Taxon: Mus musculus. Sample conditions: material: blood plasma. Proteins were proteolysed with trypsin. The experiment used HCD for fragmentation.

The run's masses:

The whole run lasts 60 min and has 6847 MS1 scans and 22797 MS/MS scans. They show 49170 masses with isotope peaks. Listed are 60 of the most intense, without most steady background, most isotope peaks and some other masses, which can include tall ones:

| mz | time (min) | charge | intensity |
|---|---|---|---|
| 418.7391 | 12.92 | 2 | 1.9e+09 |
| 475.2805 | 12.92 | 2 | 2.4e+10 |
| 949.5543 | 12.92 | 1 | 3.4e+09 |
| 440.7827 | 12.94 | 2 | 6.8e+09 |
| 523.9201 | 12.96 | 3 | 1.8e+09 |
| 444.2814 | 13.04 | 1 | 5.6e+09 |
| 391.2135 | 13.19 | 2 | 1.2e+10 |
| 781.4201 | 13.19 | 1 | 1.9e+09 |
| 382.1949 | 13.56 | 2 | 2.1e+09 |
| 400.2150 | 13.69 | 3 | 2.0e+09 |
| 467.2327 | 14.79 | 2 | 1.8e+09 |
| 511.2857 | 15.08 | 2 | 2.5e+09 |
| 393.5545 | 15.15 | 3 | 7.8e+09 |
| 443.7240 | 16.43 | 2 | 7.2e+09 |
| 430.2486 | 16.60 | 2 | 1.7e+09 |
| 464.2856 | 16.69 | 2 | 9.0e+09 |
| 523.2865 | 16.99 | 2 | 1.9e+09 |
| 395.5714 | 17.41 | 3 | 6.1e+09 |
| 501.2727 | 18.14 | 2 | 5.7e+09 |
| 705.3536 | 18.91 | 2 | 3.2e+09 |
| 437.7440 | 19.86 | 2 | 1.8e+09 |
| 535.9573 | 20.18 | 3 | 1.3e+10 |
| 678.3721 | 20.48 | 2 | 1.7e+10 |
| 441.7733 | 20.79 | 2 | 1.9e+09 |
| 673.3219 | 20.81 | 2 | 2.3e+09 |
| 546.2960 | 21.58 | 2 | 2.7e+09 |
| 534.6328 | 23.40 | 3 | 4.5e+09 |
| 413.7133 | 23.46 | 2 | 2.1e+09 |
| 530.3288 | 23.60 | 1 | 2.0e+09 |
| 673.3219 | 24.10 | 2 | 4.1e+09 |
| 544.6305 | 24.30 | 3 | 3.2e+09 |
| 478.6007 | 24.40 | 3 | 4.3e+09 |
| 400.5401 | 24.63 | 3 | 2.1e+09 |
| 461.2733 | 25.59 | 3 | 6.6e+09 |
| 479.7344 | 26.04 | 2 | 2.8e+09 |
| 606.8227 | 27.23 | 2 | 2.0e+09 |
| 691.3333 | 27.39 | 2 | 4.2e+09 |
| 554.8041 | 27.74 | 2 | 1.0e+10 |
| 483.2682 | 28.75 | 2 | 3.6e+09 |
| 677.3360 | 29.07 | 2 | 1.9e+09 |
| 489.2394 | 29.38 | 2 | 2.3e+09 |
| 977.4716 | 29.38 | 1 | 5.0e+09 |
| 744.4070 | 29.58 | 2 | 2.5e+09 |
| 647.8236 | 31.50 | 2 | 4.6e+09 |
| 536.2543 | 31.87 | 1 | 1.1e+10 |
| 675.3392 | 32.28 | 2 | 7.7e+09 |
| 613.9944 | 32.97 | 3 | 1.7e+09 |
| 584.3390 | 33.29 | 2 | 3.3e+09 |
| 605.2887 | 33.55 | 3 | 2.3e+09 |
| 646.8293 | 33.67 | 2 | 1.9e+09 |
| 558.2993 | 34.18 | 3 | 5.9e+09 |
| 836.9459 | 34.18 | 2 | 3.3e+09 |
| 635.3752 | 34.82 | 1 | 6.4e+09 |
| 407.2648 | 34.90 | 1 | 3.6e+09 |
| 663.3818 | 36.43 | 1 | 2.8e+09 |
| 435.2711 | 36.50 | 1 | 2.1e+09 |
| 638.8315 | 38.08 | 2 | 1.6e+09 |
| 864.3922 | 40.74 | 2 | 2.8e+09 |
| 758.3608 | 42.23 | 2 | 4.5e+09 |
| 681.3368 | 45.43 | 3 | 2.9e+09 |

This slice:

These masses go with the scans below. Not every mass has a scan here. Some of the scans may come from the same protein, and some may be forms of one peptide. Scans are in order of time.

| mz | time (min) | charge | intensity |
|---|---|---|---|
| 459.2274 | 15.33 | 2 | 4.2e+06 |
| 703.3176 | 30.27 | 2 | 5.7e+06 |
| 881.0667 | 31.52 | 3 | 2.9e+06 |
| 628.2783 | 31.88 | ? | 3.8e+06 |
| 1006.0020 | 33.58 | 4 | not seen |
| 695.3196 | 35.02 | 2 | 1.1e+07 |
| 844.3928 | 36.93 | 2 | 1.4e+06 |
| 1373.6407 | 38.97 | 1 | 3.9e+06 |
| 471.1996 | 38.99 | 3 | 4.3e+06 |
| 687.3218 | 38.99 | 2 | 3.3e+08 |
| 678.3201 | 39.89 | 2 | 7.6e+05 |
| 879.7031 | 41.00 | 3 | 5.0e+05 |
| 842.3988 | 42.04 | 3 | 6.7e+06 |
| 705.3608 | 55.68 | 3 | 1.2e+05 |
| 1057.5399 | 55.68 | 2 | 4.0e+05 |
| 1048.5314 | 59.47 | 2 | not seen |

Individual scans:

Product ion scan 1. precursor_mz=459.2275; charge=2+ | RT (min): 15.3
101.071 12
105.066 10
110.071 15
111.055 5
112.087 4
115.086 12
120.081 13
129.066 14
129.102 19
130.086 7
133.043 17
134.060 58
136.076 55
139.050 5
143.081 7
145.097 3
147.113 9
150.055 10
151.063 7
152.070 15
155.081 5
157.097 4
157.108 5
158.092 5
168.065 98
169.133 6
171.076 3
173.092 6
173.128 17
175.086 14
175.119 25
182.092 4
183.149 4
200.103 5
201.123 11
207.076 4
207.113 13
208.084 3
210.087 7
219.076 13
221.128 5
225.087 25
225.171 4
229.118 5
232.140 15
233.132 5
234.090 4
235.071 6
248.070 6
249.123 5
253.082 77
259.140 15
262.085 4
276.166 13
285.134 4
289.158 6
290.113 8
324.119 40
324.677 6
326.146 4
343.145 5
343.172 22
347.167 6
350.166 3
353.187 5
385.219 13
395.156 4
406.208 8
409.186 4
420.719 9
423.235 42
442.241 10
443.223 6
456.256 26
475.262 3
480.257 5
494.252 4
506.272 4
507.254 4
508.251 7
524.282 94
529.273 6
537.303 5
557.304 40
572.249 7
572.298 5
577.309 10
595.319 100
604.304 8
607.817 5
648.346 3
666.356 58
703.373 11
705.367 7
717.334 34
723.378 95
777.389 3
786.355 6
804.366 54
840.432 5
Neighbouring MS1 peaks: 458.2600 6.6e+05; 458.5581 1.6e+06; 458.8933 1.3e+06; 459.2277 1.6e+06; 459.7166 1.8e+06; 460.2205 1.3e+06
Peak identities:
112.087	immonium R-NH3
133.043	immonium C(cam)
157.108	y1-H2O+
158.092	y1-NH3+
173.128	a2+
175.119	y1+
201.123	b2+
326.146	y3-NH3+
343.145	b3-H2O+
343.172	y3+
350.166	y6-H2O++
456.256	y4+
557.304	y5+
717.334	y6+
786.355	y7-H2O+
804.366	y7+
ID: ISC[Carbamidomethyl]TIAN[Ammonia-loss]R
Match probability: 0.65
Alternatives: nothing close
From: Fibronectin (Fn1, P11276), if the peptide is right

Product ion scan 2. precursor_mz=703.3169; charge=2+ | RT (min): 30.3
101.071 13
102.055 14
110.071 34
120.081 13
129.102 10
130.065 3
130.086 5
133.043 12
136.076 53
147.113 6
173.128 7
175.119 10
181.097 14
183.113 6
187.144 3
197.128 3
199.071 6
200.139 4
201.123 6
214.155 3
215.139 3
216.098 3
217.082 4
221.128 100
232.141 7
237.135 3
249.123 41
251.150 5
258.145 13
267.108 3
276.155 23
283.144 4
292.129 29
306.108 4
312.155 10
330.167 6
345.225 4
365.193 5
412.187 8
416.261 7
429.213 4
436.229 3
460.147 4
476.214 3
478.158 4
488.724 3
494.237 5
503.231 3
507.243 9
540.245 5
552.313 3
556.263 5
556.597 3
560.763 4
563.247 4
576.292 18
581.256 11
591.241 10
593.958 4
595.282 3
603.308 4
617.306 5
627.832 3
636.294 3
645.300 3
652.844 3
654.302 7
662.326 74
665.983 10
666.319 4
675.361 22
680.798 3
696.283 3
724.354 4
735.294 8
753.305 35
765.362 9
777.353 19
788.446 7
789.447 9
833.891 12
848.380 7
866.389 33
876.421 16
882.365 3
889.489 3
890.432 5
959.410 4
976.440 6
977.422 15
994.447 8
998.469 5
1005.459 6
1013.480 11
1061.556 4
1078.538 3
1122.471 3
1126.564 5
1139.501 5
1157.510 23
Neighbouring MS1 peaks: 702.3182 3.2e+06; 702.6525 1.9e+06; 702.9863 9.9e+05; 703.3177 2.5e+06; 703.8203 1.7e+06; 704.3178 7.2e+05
Peak identities:
101.071	immonium Q
102.055	immonium E
120.081	immonium F
129.102	y1-H2O+
130.086	y1-NH3+
136.076	immonium Y
147.113	y1+
221.128	a2+
249.123	b2+
258.145	y2-H2O+
276.155	y2+
292.129	int. YQ
306.108	int. SW[Dioxidation]
412.187	b3+
476.214	y3-H2O+
478.158	int. GDSW[Dioxidation]
488.724	y8-H2O++
540.245	b4+
563.247	y4-H2O+
581.256	y4+
696.283	y5+
735.294	y6-H2O+
753.305	y6+
848.380	y7-H2O+
866.389	y7+
976.440	y8-H2O+
977.422	y8-NH3+
994.447	y8+
1139.501	y9-H2O+
1157.510	y9+
ID: TFYQIGDSW[Dioxidation]EK
Match probability: 0.90
Alternatives: nothing close
From: Fibronectin (Fn1, P11276)

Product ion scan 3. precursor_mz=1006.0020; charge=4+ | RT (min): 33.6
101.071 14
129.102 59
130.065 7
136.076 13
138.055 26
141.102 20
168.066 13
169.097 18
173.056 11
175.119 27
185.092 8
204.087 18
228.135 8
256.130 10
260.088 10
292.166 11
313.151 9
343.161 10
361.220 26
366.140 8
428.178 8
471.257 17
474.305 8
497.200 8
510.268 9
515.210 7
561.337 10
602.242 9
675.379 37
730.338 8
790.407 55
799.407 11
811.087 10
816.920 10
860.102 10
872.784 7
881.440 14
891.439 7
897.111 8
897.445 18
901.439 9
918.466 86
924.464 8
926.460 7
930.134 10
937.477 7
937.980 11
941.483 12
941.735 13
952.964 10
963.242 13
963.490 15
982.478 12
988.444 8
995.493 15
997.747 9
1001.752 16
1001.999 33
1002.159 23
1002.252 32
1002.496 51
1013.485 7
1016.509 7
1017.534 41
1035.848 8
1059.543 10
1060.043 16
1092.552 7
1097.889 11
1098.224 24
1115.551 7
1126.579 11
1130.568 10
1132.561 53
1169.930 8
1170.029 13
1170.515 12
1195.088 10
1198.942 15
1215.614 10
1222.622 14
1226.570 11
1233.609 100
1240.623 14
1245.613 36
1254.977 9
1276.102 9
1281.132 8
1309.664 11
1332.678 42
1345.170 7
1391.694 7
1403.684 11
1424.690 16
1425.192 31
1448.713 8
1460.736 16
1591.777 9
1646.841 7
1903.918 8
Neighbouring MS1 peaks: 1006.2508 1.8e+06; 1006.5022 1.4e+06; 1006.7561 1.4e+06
Peak identities:
101.071	immonium Q
136.076	immonium Y
141.102	int. PA-CO
169.097	int. PA
173.056	b2+
175.119	y1+
185.092	int. SP
228.135	int. IN
256.130	int. SPA
260.088	b3+
292.166	int. YK
313.151	int. PSQ
343.161	int. DVQ
361.220	y3+
428.178	b5+
471.257	int. PASSK
474.305	y4+
497.200	b6-H2O+
515.210	b6+
561.337	y5+
602.242	b7+
675.379	y6+
730.338	b8+
790.407	y7+
816.920	b16++
881.440	b17++
897.111	b25+++
897.445	b25+++ M+1
901.439	y8-NH3+
918.466	y8+
926.460	b10+
930.134	b26+++
937.980	b18++
995.493	b19++
1001.752	precursor-NH3++++
1001.999	precursor-NH3++++ M+1
1002.159	b28+++
1002.252	precursor-NH3++++ M+2
1002.496	precursor-NH3++++ M+3
1013.485	b11+
1016.509	y18++
1017.534	y9+
1059.543	b20++
1060.043	b20++ M+1
1097.889	y29+++
1098.224	y29+++ M+1
1126.579	b12+
1130.568	y20++
1132.561	y10+
1195.088	y21++
1215.614	b23++
1233.609	y11+
1240.623	b13+
1245.613	y22++
1281.132	b24++
1309.664	y23++
1332.678	y12+
1345.170	b25++
1403.684	b14+
1460.736	y13+
1591.777	y14+
1903.918	y17+
ID: GDSPASSKPVSINYKTEIDKPSQMQVTDVQDNSISVR
Match probability: 0.99
Alternatives: nothing close
From: Fibronectin (Fn1, P11276)

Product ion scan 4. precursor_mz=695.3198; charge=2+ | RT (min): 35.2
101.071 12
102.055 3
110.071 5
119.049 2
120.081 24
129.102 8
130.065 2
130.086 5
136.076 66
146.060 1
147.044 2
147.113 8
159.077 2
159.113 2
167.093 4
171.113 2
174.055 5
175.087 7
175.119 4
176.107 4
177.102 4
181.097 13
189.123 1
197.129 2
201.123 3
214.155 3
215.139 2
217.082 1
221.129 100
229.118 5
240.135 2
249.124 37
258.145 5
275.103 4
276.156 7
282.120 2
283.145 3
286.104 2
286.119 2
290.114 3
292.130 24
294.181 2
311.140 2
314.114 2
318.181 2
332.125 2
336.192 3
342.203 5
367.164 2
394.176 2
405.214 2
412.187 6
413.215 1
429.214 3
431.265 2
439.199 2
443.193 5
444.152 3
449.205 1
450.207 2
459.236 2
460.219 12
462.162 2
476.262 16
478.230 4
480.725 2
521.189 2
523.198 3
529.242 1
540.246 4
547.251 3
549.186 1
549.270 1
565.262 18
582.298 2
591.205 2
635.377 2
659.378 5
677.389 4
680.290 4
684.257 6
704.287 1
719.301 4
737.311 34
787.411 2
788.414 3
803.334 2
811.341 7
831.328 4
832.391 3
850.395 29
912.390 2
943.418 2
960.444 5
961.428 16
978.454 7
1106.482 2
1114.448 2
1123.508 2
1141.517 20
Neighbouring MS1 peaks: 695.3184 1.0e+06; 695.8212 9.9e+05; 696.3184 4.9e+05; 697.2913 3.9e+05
Compared with scan 2, the neutral mass is about 15.99 Da lighter. Shared peaks include that scan's b2+, b3+, b4+, y1+ and y2+. Moved by the same mass: that scan's y4+ to 565.262, y5+ to 680.290, y6+ to 737.311, y7+ to 850.395, y8+ to 978.454.
Peak identities:
101.071	immonium Q
102.055	immonium E
120.081	immonium F
129.102	y1-H2O+
130.086	y1-NH3+
136.076	immonium Y
147.113	y1+
171.113	int. IG
221.129	a2+
249.124	b2+
258.145	y2-H2O+
276.156	y2+
283.145	int. FY-CO
290.114	int. SW[Oxidation]
292.130	int. YQ
311.140	int. FY
314.114	int. W[Oxidation]E-H2O
332.125	int. W[Oxidation]E
394.176	b3-H2O+
405.214	int. YQI
412.187	b3+
439.199	int. FYQ
460.219	y3-H2O+
462.162	int. GDSW[Oxidation]
478.230	y3+
480.725	y8-H2O++
540.246	b4+
547.251	y4-H2O+
565.262	y4+
680.290	y5+
719.301	y6-H2O+
737.311	y6+
832.391	y7-H2O+
850.395	y7+
960.444	y8-H2O+
961.428	y8-NH3+
978.454	y8+
1123.508	y9-H2O+
1141.517	y9+
ID: TFYQIGDSW[Oxidation]EK
Match probability: 0.90
Alternatives: nothing close
From: Fibronectin (Fn1, P11276)

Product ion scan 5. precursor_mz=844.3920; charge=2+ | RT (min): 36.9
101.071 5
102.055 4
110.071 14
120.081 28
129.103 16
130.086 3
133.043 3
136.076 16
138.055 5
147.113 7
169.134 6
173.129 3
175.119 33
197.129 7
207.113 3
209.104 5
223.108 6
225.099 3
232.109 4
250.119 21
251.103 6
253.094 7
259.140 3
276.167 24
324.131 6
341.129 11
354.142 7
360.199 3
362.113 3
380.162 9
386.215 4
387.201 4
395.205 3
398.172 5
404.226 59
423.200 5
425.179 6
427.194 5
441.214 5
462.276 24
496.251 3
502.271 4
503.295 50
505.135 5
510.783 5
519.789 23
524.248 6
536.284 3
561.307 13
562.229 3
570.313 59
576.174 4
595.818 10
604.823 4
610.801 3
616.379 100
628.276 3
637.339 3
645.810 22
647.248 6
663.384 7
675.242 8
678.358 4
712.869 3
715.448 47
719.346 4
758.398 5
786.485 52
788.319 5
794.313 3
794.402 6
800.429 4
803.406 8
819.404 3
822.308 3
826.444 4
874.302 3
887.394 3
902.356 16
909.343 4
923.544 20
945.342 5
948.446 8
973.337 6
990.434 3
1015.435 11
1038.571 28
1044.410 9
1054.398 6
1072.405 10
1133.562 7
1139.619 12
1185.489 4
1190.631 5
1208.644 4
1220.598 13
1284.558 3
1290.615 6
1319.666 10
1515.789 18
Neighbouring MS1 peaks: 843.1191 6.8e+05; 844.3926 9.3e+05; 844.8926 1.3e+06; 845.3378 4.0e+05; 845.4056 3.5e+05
Peak identities:
101.071	immonium Q
110.071	immonium H
120.081	immonium F
136.076	immonium Y
175.119	y1+
209.104	int. HA
223.108	a2+
225.099	int. DH-CO
251.103	b2+
253.094	int. DH
259.140	y2-NH3+
276.167	y2+
324.131	int. DHA
354.142	int. TDH
380.162	b3-H2O+
386.215	y3-H2O+
387.201	y3-NH3+
398.172	b3+
404.226	y3+
423.200	int. DHAV
425.179	int. TDHA
462.276	y8++
503.295	y4+
505.135	int. C[Trioxidation]TDH
510.783	y9-H2O++
519.789	y9++
561.307	y10-H2O++
570.313	y10++
616.379	y5+
645.810	y11++
715.448	y6+
719.346	y12++
786.485	y7+
923.544	y8+
945.342	a8+
973.337	b8+
1038.571	y9+
1044.410	a9+
1054.398	b9-H2O+
1072.405	b9+
1139.619	y10+
1185.489	b10+
1284.558	b11+
1290.615	y11+
ID: YSFC[Trioxidation]TDHAVLVQTR
Match probability: 0.90
Alternatives: nothing close
From: Fibronectin (Fn1, P11276)

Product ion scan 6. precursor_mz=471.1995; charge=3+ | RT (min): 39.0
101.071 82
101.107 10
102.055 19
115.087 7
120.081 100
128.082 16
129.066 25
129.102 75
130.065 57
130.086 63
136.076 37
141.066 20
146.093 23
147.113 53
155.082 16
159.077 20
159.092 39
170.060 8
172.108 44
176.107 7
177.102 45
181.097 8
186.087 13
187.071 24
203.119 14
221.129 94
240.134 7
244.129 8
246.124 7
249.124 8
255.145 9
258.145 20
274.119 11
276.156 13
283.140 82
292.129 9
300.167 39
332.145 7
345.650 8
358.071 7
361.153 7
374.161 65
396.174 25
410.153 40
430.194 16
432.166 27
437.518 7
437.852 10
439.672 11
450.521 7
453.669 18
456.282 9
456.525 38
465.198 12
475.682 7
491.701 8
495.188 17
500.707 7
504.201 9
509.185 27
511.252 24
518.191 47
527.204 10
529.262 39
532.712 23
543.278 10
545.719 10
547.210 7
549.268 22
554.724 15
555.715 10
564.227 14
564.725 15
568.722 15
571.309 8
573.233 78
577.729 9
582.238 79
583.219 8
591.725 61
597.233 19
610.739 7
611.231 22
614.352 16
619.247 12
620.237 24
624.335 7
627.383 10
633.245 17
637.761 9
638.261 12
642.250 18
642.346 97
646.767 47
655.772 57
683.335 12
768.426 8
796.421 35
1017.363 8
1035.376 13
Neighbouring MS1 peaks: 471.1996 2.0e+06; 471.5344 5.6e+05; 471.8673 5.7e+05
Relative to scan 2, this peptide measures about 5.96 Da heavier. Recurring here: scan 2's b2+, y1+ and y2+.
Peak identities:
101.071	immonium Q
101.107	immonium K
102.055	immonium E
120.081	immonium F
129.102	y1-H2O+
130.086	y1-NH3+
136.076	immonium Y
147.113	y1+
159.092	immonium W
221.129	a2+
249.124	b2+
258.145	y2-H2O+
276.156	y2+
437.518	y10+++
437.852	y10+++ M+1
465.198	precursor-H2O+++
491.701	y8-H2O++
500.707	y8++
549.268	y4+
573.233	y9-H2O++
582.238	y9++
646.767	y10-H2O++
655.772	y10++
ID: TFYQIGDSWEK, carrying a calcium ion in place of two protons (+37.947 Da) at an undetermined site
Match probability: 0.90
Alternatives: nothing close
From: Fibronectin (Fn1, P11276)

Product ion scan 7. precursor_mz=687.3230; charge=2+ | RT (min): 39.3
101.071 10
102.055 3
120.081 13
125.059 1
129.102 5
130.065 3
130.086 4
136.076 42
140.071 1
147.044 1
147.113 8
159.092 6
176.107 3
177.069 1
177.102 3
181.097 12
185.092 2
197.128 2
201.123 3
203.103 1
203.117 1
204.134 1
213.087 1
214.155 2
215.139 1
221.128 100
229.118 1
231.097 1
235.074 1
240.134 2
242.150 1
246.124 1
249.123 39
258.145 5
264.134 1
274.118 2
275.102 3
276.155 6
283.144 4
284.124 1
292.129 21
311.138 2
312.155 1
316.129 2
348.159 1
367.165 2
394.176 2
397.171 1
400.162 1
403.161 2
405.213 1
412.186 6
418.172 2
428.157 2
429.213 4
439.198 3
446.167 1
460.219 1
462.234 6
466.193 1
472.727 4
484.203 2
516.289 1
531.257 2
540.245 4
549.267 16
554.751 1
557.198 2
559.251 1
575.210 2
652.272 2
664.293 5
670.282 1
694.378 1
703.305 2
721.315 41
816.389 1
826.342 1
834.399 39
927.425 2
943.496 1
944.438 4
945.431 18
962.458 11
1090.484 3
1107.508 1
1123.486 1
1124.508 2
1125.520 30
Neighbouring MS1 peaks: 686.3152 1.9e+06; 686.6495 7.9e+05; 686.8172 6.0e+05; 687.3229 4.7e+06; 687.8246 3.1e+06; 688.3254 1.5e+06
Compared with scan 4, the neutral mass is about 15.99 Da lighter. Shared peaks include scan 4's b2+, b3+, b4+, y1+ and y2+. Moved by the same mass: that scan's y3+ to 462.234, y4+ to 549.267, y5+ to 664.293, y6+ to 721.315, y7+ to 834.399.
Peak identities:
101.071	immonium Q
102.055	immonium E
120.081	immonium F
129.102	y1-H2O+
130.086	y1-NH3+
136.076	immonium Y
147.113	y1+
159.092	immonium W
214.155	int. QI-CO
221.128	a2+
242.150	int. QI
246.124	int. SW-CO
249.123	b2+
258.145	y2-H2O+
264.134	int. YQ-CO
274.118	int. SW
276.155	y2+
283.144	int. FY-CO
292.129	int. YQ
311.138	int. FY
316.129	int. WE
394.176	b3-H2O+
403.161	int. SWE
405.213	int. YQI
412.186	b3+
439.198	int. FYQ
446.167	int. GDSW
462.234	y3+
472.727	y8-H2O++
531.257	y4-H2O+
540.245	b4+
549.267	y4+
554.751	y9-NH3++
664.293	y5+
703.305	y6-H2O+
721.315	y6+
816.389	y7-H2O+
834.399	y7+
944.438	y8-H2O+
945.431	y8-NH3+
962.458	y8+
1107.508	y9-H2O+
1125.520	y9+
ID: TFYQIGDSWEK
Match probability: 0.99
Alternatives: nothing close
From: Fibronectin (Fn1, P11276)

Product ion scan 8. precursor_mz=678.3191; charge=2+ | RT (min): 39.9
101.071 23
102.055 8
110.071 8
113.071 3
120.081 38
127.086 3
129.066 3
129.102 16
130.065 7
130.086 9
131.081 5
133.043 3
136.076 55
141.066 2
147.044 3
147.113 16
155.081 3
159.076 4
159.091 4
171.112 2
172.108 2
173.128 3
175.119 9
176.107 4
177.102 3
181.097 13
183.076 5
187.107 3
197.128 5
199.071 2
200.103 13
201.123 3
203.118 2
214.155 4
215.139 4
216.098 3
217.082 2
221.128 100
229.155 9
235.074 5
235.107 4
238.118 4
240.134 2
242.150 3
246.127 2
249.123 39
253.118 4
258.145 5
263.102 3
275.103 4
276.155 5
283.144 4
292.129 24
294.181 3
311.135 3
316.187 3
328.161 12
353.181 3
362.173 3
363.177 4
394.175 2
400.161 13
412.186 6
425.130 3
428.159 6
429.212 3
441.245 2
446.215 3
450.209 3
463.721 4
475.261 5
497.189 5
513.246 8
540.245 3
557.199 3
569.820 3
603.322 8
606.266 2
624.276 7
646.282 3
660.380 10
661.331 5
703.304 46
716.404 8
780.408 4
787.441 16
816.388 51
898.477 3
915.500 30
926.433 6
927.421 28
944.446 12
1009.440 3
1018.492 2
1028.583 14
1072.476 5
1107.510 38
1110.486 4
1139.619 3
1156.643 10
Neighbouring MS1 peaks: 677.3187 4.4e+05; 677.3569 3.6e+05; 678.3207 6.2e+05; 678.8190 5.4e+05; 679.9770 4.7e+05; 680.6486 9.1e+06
Peak identities:
101.071	immonium Q
102.055	immonium E
120.081	immonium F
129.102	y1-H2O+
130.086	y1-NH3+
136.076	immonium Y
147.113	y1+
159.091	immonium W
171.112	int. IG
214.155	int. QI-CO
221.128	a2+
242.150	int. QI
249.123	b2+
258.145	y2-H2O+
276.155	y2+
292.129	int. YQ
394.175	b3-H2O+
412.186	b3+
428.159	int. GDS[Dehydrated]W
463.721	y8-H2O++
513.246	y4-H2O+
540.245	b4+
646.282	y5+
703.304	y6+
816.388	y7+
926.433	y8-H2O+
927.421	y8-NH3+
944.446	y8+
1107.510	y9+
ID: TFYQIGDS[Dehydrated]WEK
Match probability: 0.45
Alternatives: TFYQIGD[Dehydrated]SWEK (0.25); TFYQIGDSWE[Dehydrated]K (0.15)
Too few site-determining ions to place the modification firmly.
From: Fibronectin (Fn1, P11276)

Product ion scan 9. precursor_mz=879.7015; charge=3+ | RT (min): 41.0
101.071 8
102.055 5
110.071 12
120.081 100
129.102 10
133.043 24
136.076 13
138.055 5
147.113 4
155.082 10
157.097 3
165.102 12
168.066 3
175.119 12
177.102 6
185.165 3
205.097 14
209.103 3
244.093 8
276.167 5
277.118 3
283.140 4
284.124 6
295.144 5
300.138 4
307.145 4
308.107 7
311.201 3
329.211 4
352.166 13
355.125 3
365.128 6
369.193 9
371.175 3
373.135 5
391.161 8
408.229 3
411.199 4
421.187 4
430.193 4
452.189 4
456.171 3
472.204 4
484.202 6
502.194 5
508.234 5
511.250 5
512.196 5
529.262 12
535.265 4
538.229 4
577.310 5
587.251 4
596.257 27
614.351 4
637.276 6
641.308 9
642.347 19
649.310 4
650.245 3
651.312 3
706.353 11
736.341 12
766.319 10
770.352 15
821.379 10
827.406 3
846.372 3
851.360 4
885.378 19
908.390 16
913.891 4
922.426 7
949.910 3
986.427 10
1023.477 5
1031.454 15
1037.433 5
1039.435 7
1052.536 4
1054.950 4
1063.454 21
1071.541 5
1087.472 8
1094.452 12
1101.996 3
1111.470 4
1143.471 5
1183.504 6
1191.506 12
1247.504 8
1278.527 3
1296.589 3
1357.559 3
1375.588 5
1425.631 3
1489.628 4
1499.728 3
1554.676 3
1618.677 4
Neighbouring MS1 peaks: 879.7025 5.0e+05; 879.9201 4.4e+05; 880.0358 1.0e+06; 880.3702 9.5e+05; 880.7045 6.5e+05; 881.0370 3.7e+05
Peak identities:
102.055	immonium E
110.071	immonium H
120.081	immonium F
133.043	immonium C(cam)
136.076	immonium Y
175.119	y1+
177.102	a2+
205.097	b2+
300.138	int. PMA
352.166	b3+
365.128	int. GFC[Carbamidomethyl]
371.175	int. PMAA
484.202	a4+
508.234	int. PMAAH
512.196	b4+
577.310	y5-CH4SO+
637.276	int. PMAAHE
641.308	y5+
706.353	y6-CH4SO+
770.352	y6+
821.379	y7-CH4SO+
885.378	y7+
913.891	y15++
922.426	y8-CH4SO+
986.427	y8+
1023.477	y9-CH4SO+
1031.454	y18-CH4SO++
1054.950	y18-NH3++
1063.454	y18++
1087.472	y9+
1111.470	y19-CH4SO++
1143.471	y19++
1183.504	y10-CH4SO+
1247.504	y10+
1296.589	y11-CH4SO+
1425.631	y12-CH4SO+
1489.628	y12+
1554.676	y13-CH4SO+
1618.677	y13+
ID: FGFC[Carbamidomethyl]PMAAHEEIC[Carbamidomethyl]TTN[Deamidated]EGVM[Oxidation]YR
Match probability: 0.99
Alternatives: nothing close
From: Fibronectin (Fn1, P11276)

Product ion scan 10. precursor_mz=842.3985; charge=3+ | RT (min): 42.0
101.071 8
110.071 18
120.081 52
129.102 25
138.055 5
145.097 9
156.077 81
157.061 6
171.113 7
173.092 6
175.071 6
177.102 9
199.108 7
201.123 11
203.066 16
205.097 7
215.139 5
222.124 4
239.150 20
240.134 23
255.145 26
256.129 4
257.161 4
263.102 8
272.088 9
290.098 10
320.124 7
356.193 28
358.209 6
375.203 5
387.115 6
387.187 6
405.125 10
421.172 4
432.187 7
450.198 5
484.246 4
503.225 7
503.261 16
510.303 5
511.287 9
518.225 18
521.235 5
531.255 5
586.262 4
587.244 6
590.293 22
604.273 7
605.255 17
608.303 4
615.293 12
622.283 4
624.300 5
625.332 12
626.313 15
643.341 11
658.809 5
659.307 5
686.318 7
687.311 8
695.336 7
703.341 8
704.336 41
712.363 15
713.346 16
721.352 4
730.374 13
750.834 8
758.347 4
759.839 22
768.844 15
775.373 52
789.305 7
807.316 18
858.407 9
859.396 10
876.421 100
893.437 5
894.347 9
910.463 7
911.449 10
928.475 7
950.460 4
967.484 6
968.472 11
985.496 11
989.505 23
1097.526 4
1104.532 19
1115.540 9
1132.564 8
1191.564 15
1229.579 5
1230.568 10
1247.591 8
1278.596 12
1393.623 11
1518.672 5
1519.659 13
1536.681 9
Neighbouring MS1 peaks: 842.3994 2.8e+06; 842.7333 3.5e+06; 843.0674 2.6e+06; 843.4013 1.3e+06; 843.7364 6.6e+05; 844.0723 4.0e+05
Peak identities:
101.071	a1+
110.071	immonium H
120.081	b2-H2O++
145.097	int. TA-CO
156.077	y1+
157.061	int. SS-H2O
171.113	int. GL
173.092	int. TA
175.071	int. SS
177.102	int. GF-CO
199.108	int. PT
201.123	int. TV
203.066	int. DS
205.097	int. GF
215.139	int. IT
239.150	b2-H2O+
240.134	b2-NH3+
255.145	y2+
256.129	int. PTG
257.161	b2+
263.102	int. FD
272.088	int. DSS-H2O
290.098	int. DSS
320.124	int. GFD
356.193	y3+
358.209	b3+
387.187	int. TGLD
405.125	int. DSSD
421.172	int. TGFD
450.198	int. NSFT
484.246	b10-H2O++
503.261	y4+
510.303	b5-H2O+
511.287	b5-NH3+
518.225	int. PTGFD
590.293	y5+
605.255	int. PTGFDS
615.293	b12-H2O++
624.300	b12++
625.332	b6-H2O+
626.313	b6-NH3+
643.341	b6+
658.809	b13-H2O++
659.307	b13-NH3++
687.311	y6-NH3+
704.336	y6+
712.363	b7-H2O+
713.346	b7-NH3+
730.374	b7+
758.347	y7-NH3+
759.839	b15-H2O++
768.844	b15++
775.373	y7+
858.407	y8-H2O+
859.396	y8-NH3+
876.421	y8+
910.463	b9-H2O+
911.449	b9-NH3+
928.475	b9+
967.484	b10-H2O+
968.472	b10-NH3+
985.496	b10+
989.505	y9+
1104.532	y10+
1115.540	b11-NH3+
1132.564	b11+
1191.564	y11+
1229.579	b12-H2O+
1230.568	b12-NH3+
1247.591	b12+
1278.596	y12+
1393.623	y13+
1518.672	b15-H2O+
1519.659	b15-NH3+
1536.681	b15+
ID: QKTGLDSPTGFDSSDITANSFTVH
Match probability: 0.99
Alternatives: nothing close
From: Fibronectin (Fn1, P11276)

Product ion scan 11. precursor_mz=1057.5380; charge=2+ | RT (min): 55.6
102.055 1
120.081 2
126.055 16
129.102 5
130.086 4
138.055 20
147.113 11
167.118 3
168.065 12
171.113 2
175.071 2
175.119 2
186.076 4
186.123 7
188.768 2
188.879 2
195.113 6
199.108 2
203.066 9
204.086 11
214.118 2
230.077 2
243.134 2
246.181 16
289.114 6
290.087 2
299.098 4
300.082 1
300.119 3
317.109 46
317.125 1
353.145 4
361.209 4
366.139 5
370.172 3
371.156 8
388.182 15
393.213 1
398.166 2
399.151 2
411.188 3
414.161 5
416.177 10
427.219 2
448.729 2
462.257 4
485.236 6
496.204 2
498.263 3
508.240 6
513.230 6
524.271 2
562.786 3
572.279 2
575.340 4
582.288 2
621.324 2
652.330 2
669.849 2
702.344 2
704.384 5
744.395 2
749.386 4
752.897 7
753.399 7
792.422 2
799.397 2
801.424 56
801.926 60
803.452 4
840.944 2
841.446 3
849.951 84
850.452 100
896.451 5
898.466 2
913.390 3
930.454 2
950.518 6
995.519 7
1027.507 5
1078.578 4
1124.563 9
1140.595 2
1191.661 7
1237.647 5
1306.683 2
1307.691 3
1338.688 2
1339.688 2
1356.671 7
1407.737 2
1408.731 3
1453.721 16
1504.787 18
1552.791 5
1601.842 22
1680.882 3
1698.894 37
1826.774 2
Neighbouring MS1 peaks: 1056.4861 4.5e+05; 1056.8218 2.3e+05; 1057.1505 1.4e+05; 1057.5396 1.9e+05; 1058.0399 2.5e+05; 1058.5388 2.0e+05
Peak identities:
102.055	immonium E
120.081	immonium F
129.102	y1-H2O+
130.086	y1-NH3+
147.113	y1+
167.118	int. PP-CO
171.113	int. PT-CO
175.071	a2+
186.123	int. NV-CO
195.113	int. PP
199.108	int. PT
203.066	b2+
214.118	int. NV
230.077	int. DN
243.134	int. EL
246.181	y2+
289.114	a3+
299.098	b3-H2O+
300.082	b3-NH3+
317.109	b3+
361.209	y3+
388.182	a4+
393.213	int. PPPT
398.166	b4-H2O+
399.151	b4-NH3+
411.188	int. PPTD
416.177	b4+
427.219	int. PTDL
462.257	y4+
485.236	a5+
496.204	b5-NH3+
508.240	int. PPPTD
513.230	b5+
524.271	int. PPTDL
575.340	y5+
621.324	int. PPPTDL
652.330	int. PPTDLQ
702.344	int. PTDLQF
704.384	y6+
752.897	y13++
753.399	y13++ M+1
792.422	y14-H2O++
801.424	y14++
801.926	y14++ M+1
803.452	y7+
840.944	y15-H2O++
841.446	y15-H2O++ M+1
849.951	y15++
850.452	y15++ M+1
950.518	y8+
1078.578	y9+
1191.661	y10+
1306.683	y11+
1307.691	y11+ M+1
1407.737	y12+
1408.731	y12+ M+1
1504.787	y13+
1601.842	y14+
1680.882	y15-H2O+
1698.894	y15+
ID: SDNVPPPTDLQFVELTDVK
Match probability: 0.99
Alternatives: nothing close
From: Fibronectin (Fn1, P11276)

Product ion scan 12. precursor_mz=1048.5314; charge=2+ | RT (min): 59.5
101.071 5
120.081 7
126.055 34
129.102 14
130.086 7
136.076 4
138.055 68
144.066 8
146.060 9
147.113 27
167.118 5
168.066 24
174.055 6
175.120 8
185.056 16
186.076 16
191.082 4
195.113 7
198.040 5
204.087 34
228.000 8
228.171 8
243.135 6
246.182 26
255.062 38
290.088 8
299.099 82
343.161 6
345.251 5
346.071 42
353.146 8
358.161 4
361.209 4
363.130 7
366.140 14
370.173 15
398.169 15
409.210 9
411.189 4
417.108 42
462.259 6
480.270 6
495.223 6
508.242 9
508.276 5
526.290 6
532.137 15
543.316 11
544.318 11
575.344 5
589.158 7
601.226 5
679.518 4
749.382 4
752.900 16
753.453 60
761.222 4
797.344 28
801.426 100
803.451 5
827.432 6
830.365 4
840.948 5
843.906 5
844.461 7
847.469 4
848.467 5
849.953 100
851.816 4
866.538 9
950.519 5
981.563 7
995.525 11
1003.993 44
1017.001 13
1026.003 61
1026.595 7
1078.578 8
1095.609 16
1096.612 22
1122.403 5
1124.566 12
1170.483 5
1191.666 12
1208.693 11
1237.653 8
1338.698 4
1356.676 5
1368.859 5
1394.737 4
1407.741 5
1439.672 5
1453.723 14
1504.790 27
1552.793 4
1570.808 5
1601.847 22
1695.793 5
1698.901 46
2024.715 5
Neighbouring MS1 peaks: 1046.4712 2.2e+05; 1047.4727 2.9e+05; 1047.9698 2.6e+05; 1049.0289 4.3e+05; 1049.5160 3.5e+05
Against scan 11, the neutral mass is about 18.01 Da lighter. The peaks in common include scan 11's y10+, y12+, y13+, y13++, y14+, y14++, y15+ and y15++. Moved by the same mass: that scan's b2+ to 185.056, b3+ to 299.099, b4+ to 398.169, b5+ to 495.223.
Peak identities:
101.071	immonium Q
120.081	immonium F
129.102	y1-H2O+
130.086	y1-NH3+
147.113	y1+
185.056	b2+
228.171	y2-H2O+
246.182	y2+
299.099	b3+
361.209	y3+
370.173	a4+
398.169	b4+
411.189	int. PPTD
462.259	y4+
495.223	b5+
508.242	int. PPPTD
575.344	y5+
752.900	y13++
801.426	y14++
803.451	y7+
840.948	y15-H2O++
849.953	y15++
950.519	y8+
1078.578	y9+
1191.666	y10+
1407.741	y12+
1504.790	y13+
1601.847	y14+
1698.901	y15+
ID: SD[Dehydrated]NVPPPTDLQFVELTDVK
Match probability: 0.60
Alternatives: S[Dehydrated]DNVPPPTDLQFVELTDVK (0.30)
Too few site-determining ions to place the modification firmly.
From: Fibronectin (Fn1, P11276)

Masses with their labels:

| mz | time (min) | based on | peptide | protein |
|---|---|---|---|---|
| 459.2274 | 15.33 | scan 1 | ISC[Carbamidomethyl]TIAN[Ammonia-loss]R (uncertain) | Fn1, if the peptide is right |
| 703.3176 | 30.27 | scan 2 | TFYQIGDSW[Dioxidation]EK | Fn1 |
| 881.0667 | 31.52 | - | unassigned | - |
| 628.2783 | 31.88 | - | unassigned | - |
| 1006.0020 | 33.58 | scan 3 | GDSPASSKPVSINYKTEIDKPSQMQVTDVQDNSISVR | Fn1 |
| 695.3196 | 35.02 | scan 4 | TFYQIGDSW[Oxidation]EK | Fn1 |
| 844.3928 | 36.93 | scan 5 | YSFC[Trioxidation]TDHAVLVQTR | Fn1 |
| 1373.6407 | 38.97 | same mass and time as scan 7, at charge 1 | TFYQIGDSWEK | Fn1 |
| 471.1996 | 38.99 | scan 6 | TFYQIGDSWEK + a calcium ion in place of two protons (+37.947 Da) (site open) | Fn1 |
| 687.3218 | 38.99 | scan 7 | TFYQIGDSWEK | Fn1 |
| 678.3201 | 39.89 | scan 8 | TFYQIGDS[Dehydrated]WEK (site uncertain) | Fn1 |
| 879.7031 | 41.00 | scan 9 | FGFC[Carbamidomethyl]PMAAHEEIC[Carbamidomethyl]TTN[Deamidated]EGVM[Oxidation]YR | Fn1 |
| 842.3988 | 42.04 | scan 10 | QKTGLDSPTGFDSSDITANSFTVH | Fn1 |
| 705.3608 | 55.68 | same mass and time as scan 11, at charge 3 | SDNVPPPTDLQFVELTDVK | Fn1 |
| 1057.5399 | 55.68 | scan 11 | SDNVPPPTDLQFVELTDVK | Fn1 |
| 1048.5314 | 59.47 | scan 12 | SD[Dehydrated]NVPPPTDLQFVELTDVK (site uncertain) | Fn1 |

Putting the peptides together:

- Scans 2, 3, 4, 5, 6, 7, 8, 9, 10, 11 and 12: 6 peptides of Fibronectin (Fn1, P11276). These scans cover residues 398-411, 458-479, 568-578, 903-921, 1444-1467 and 1615-1651 of its 2477 residues. Scan 1 may belong here too.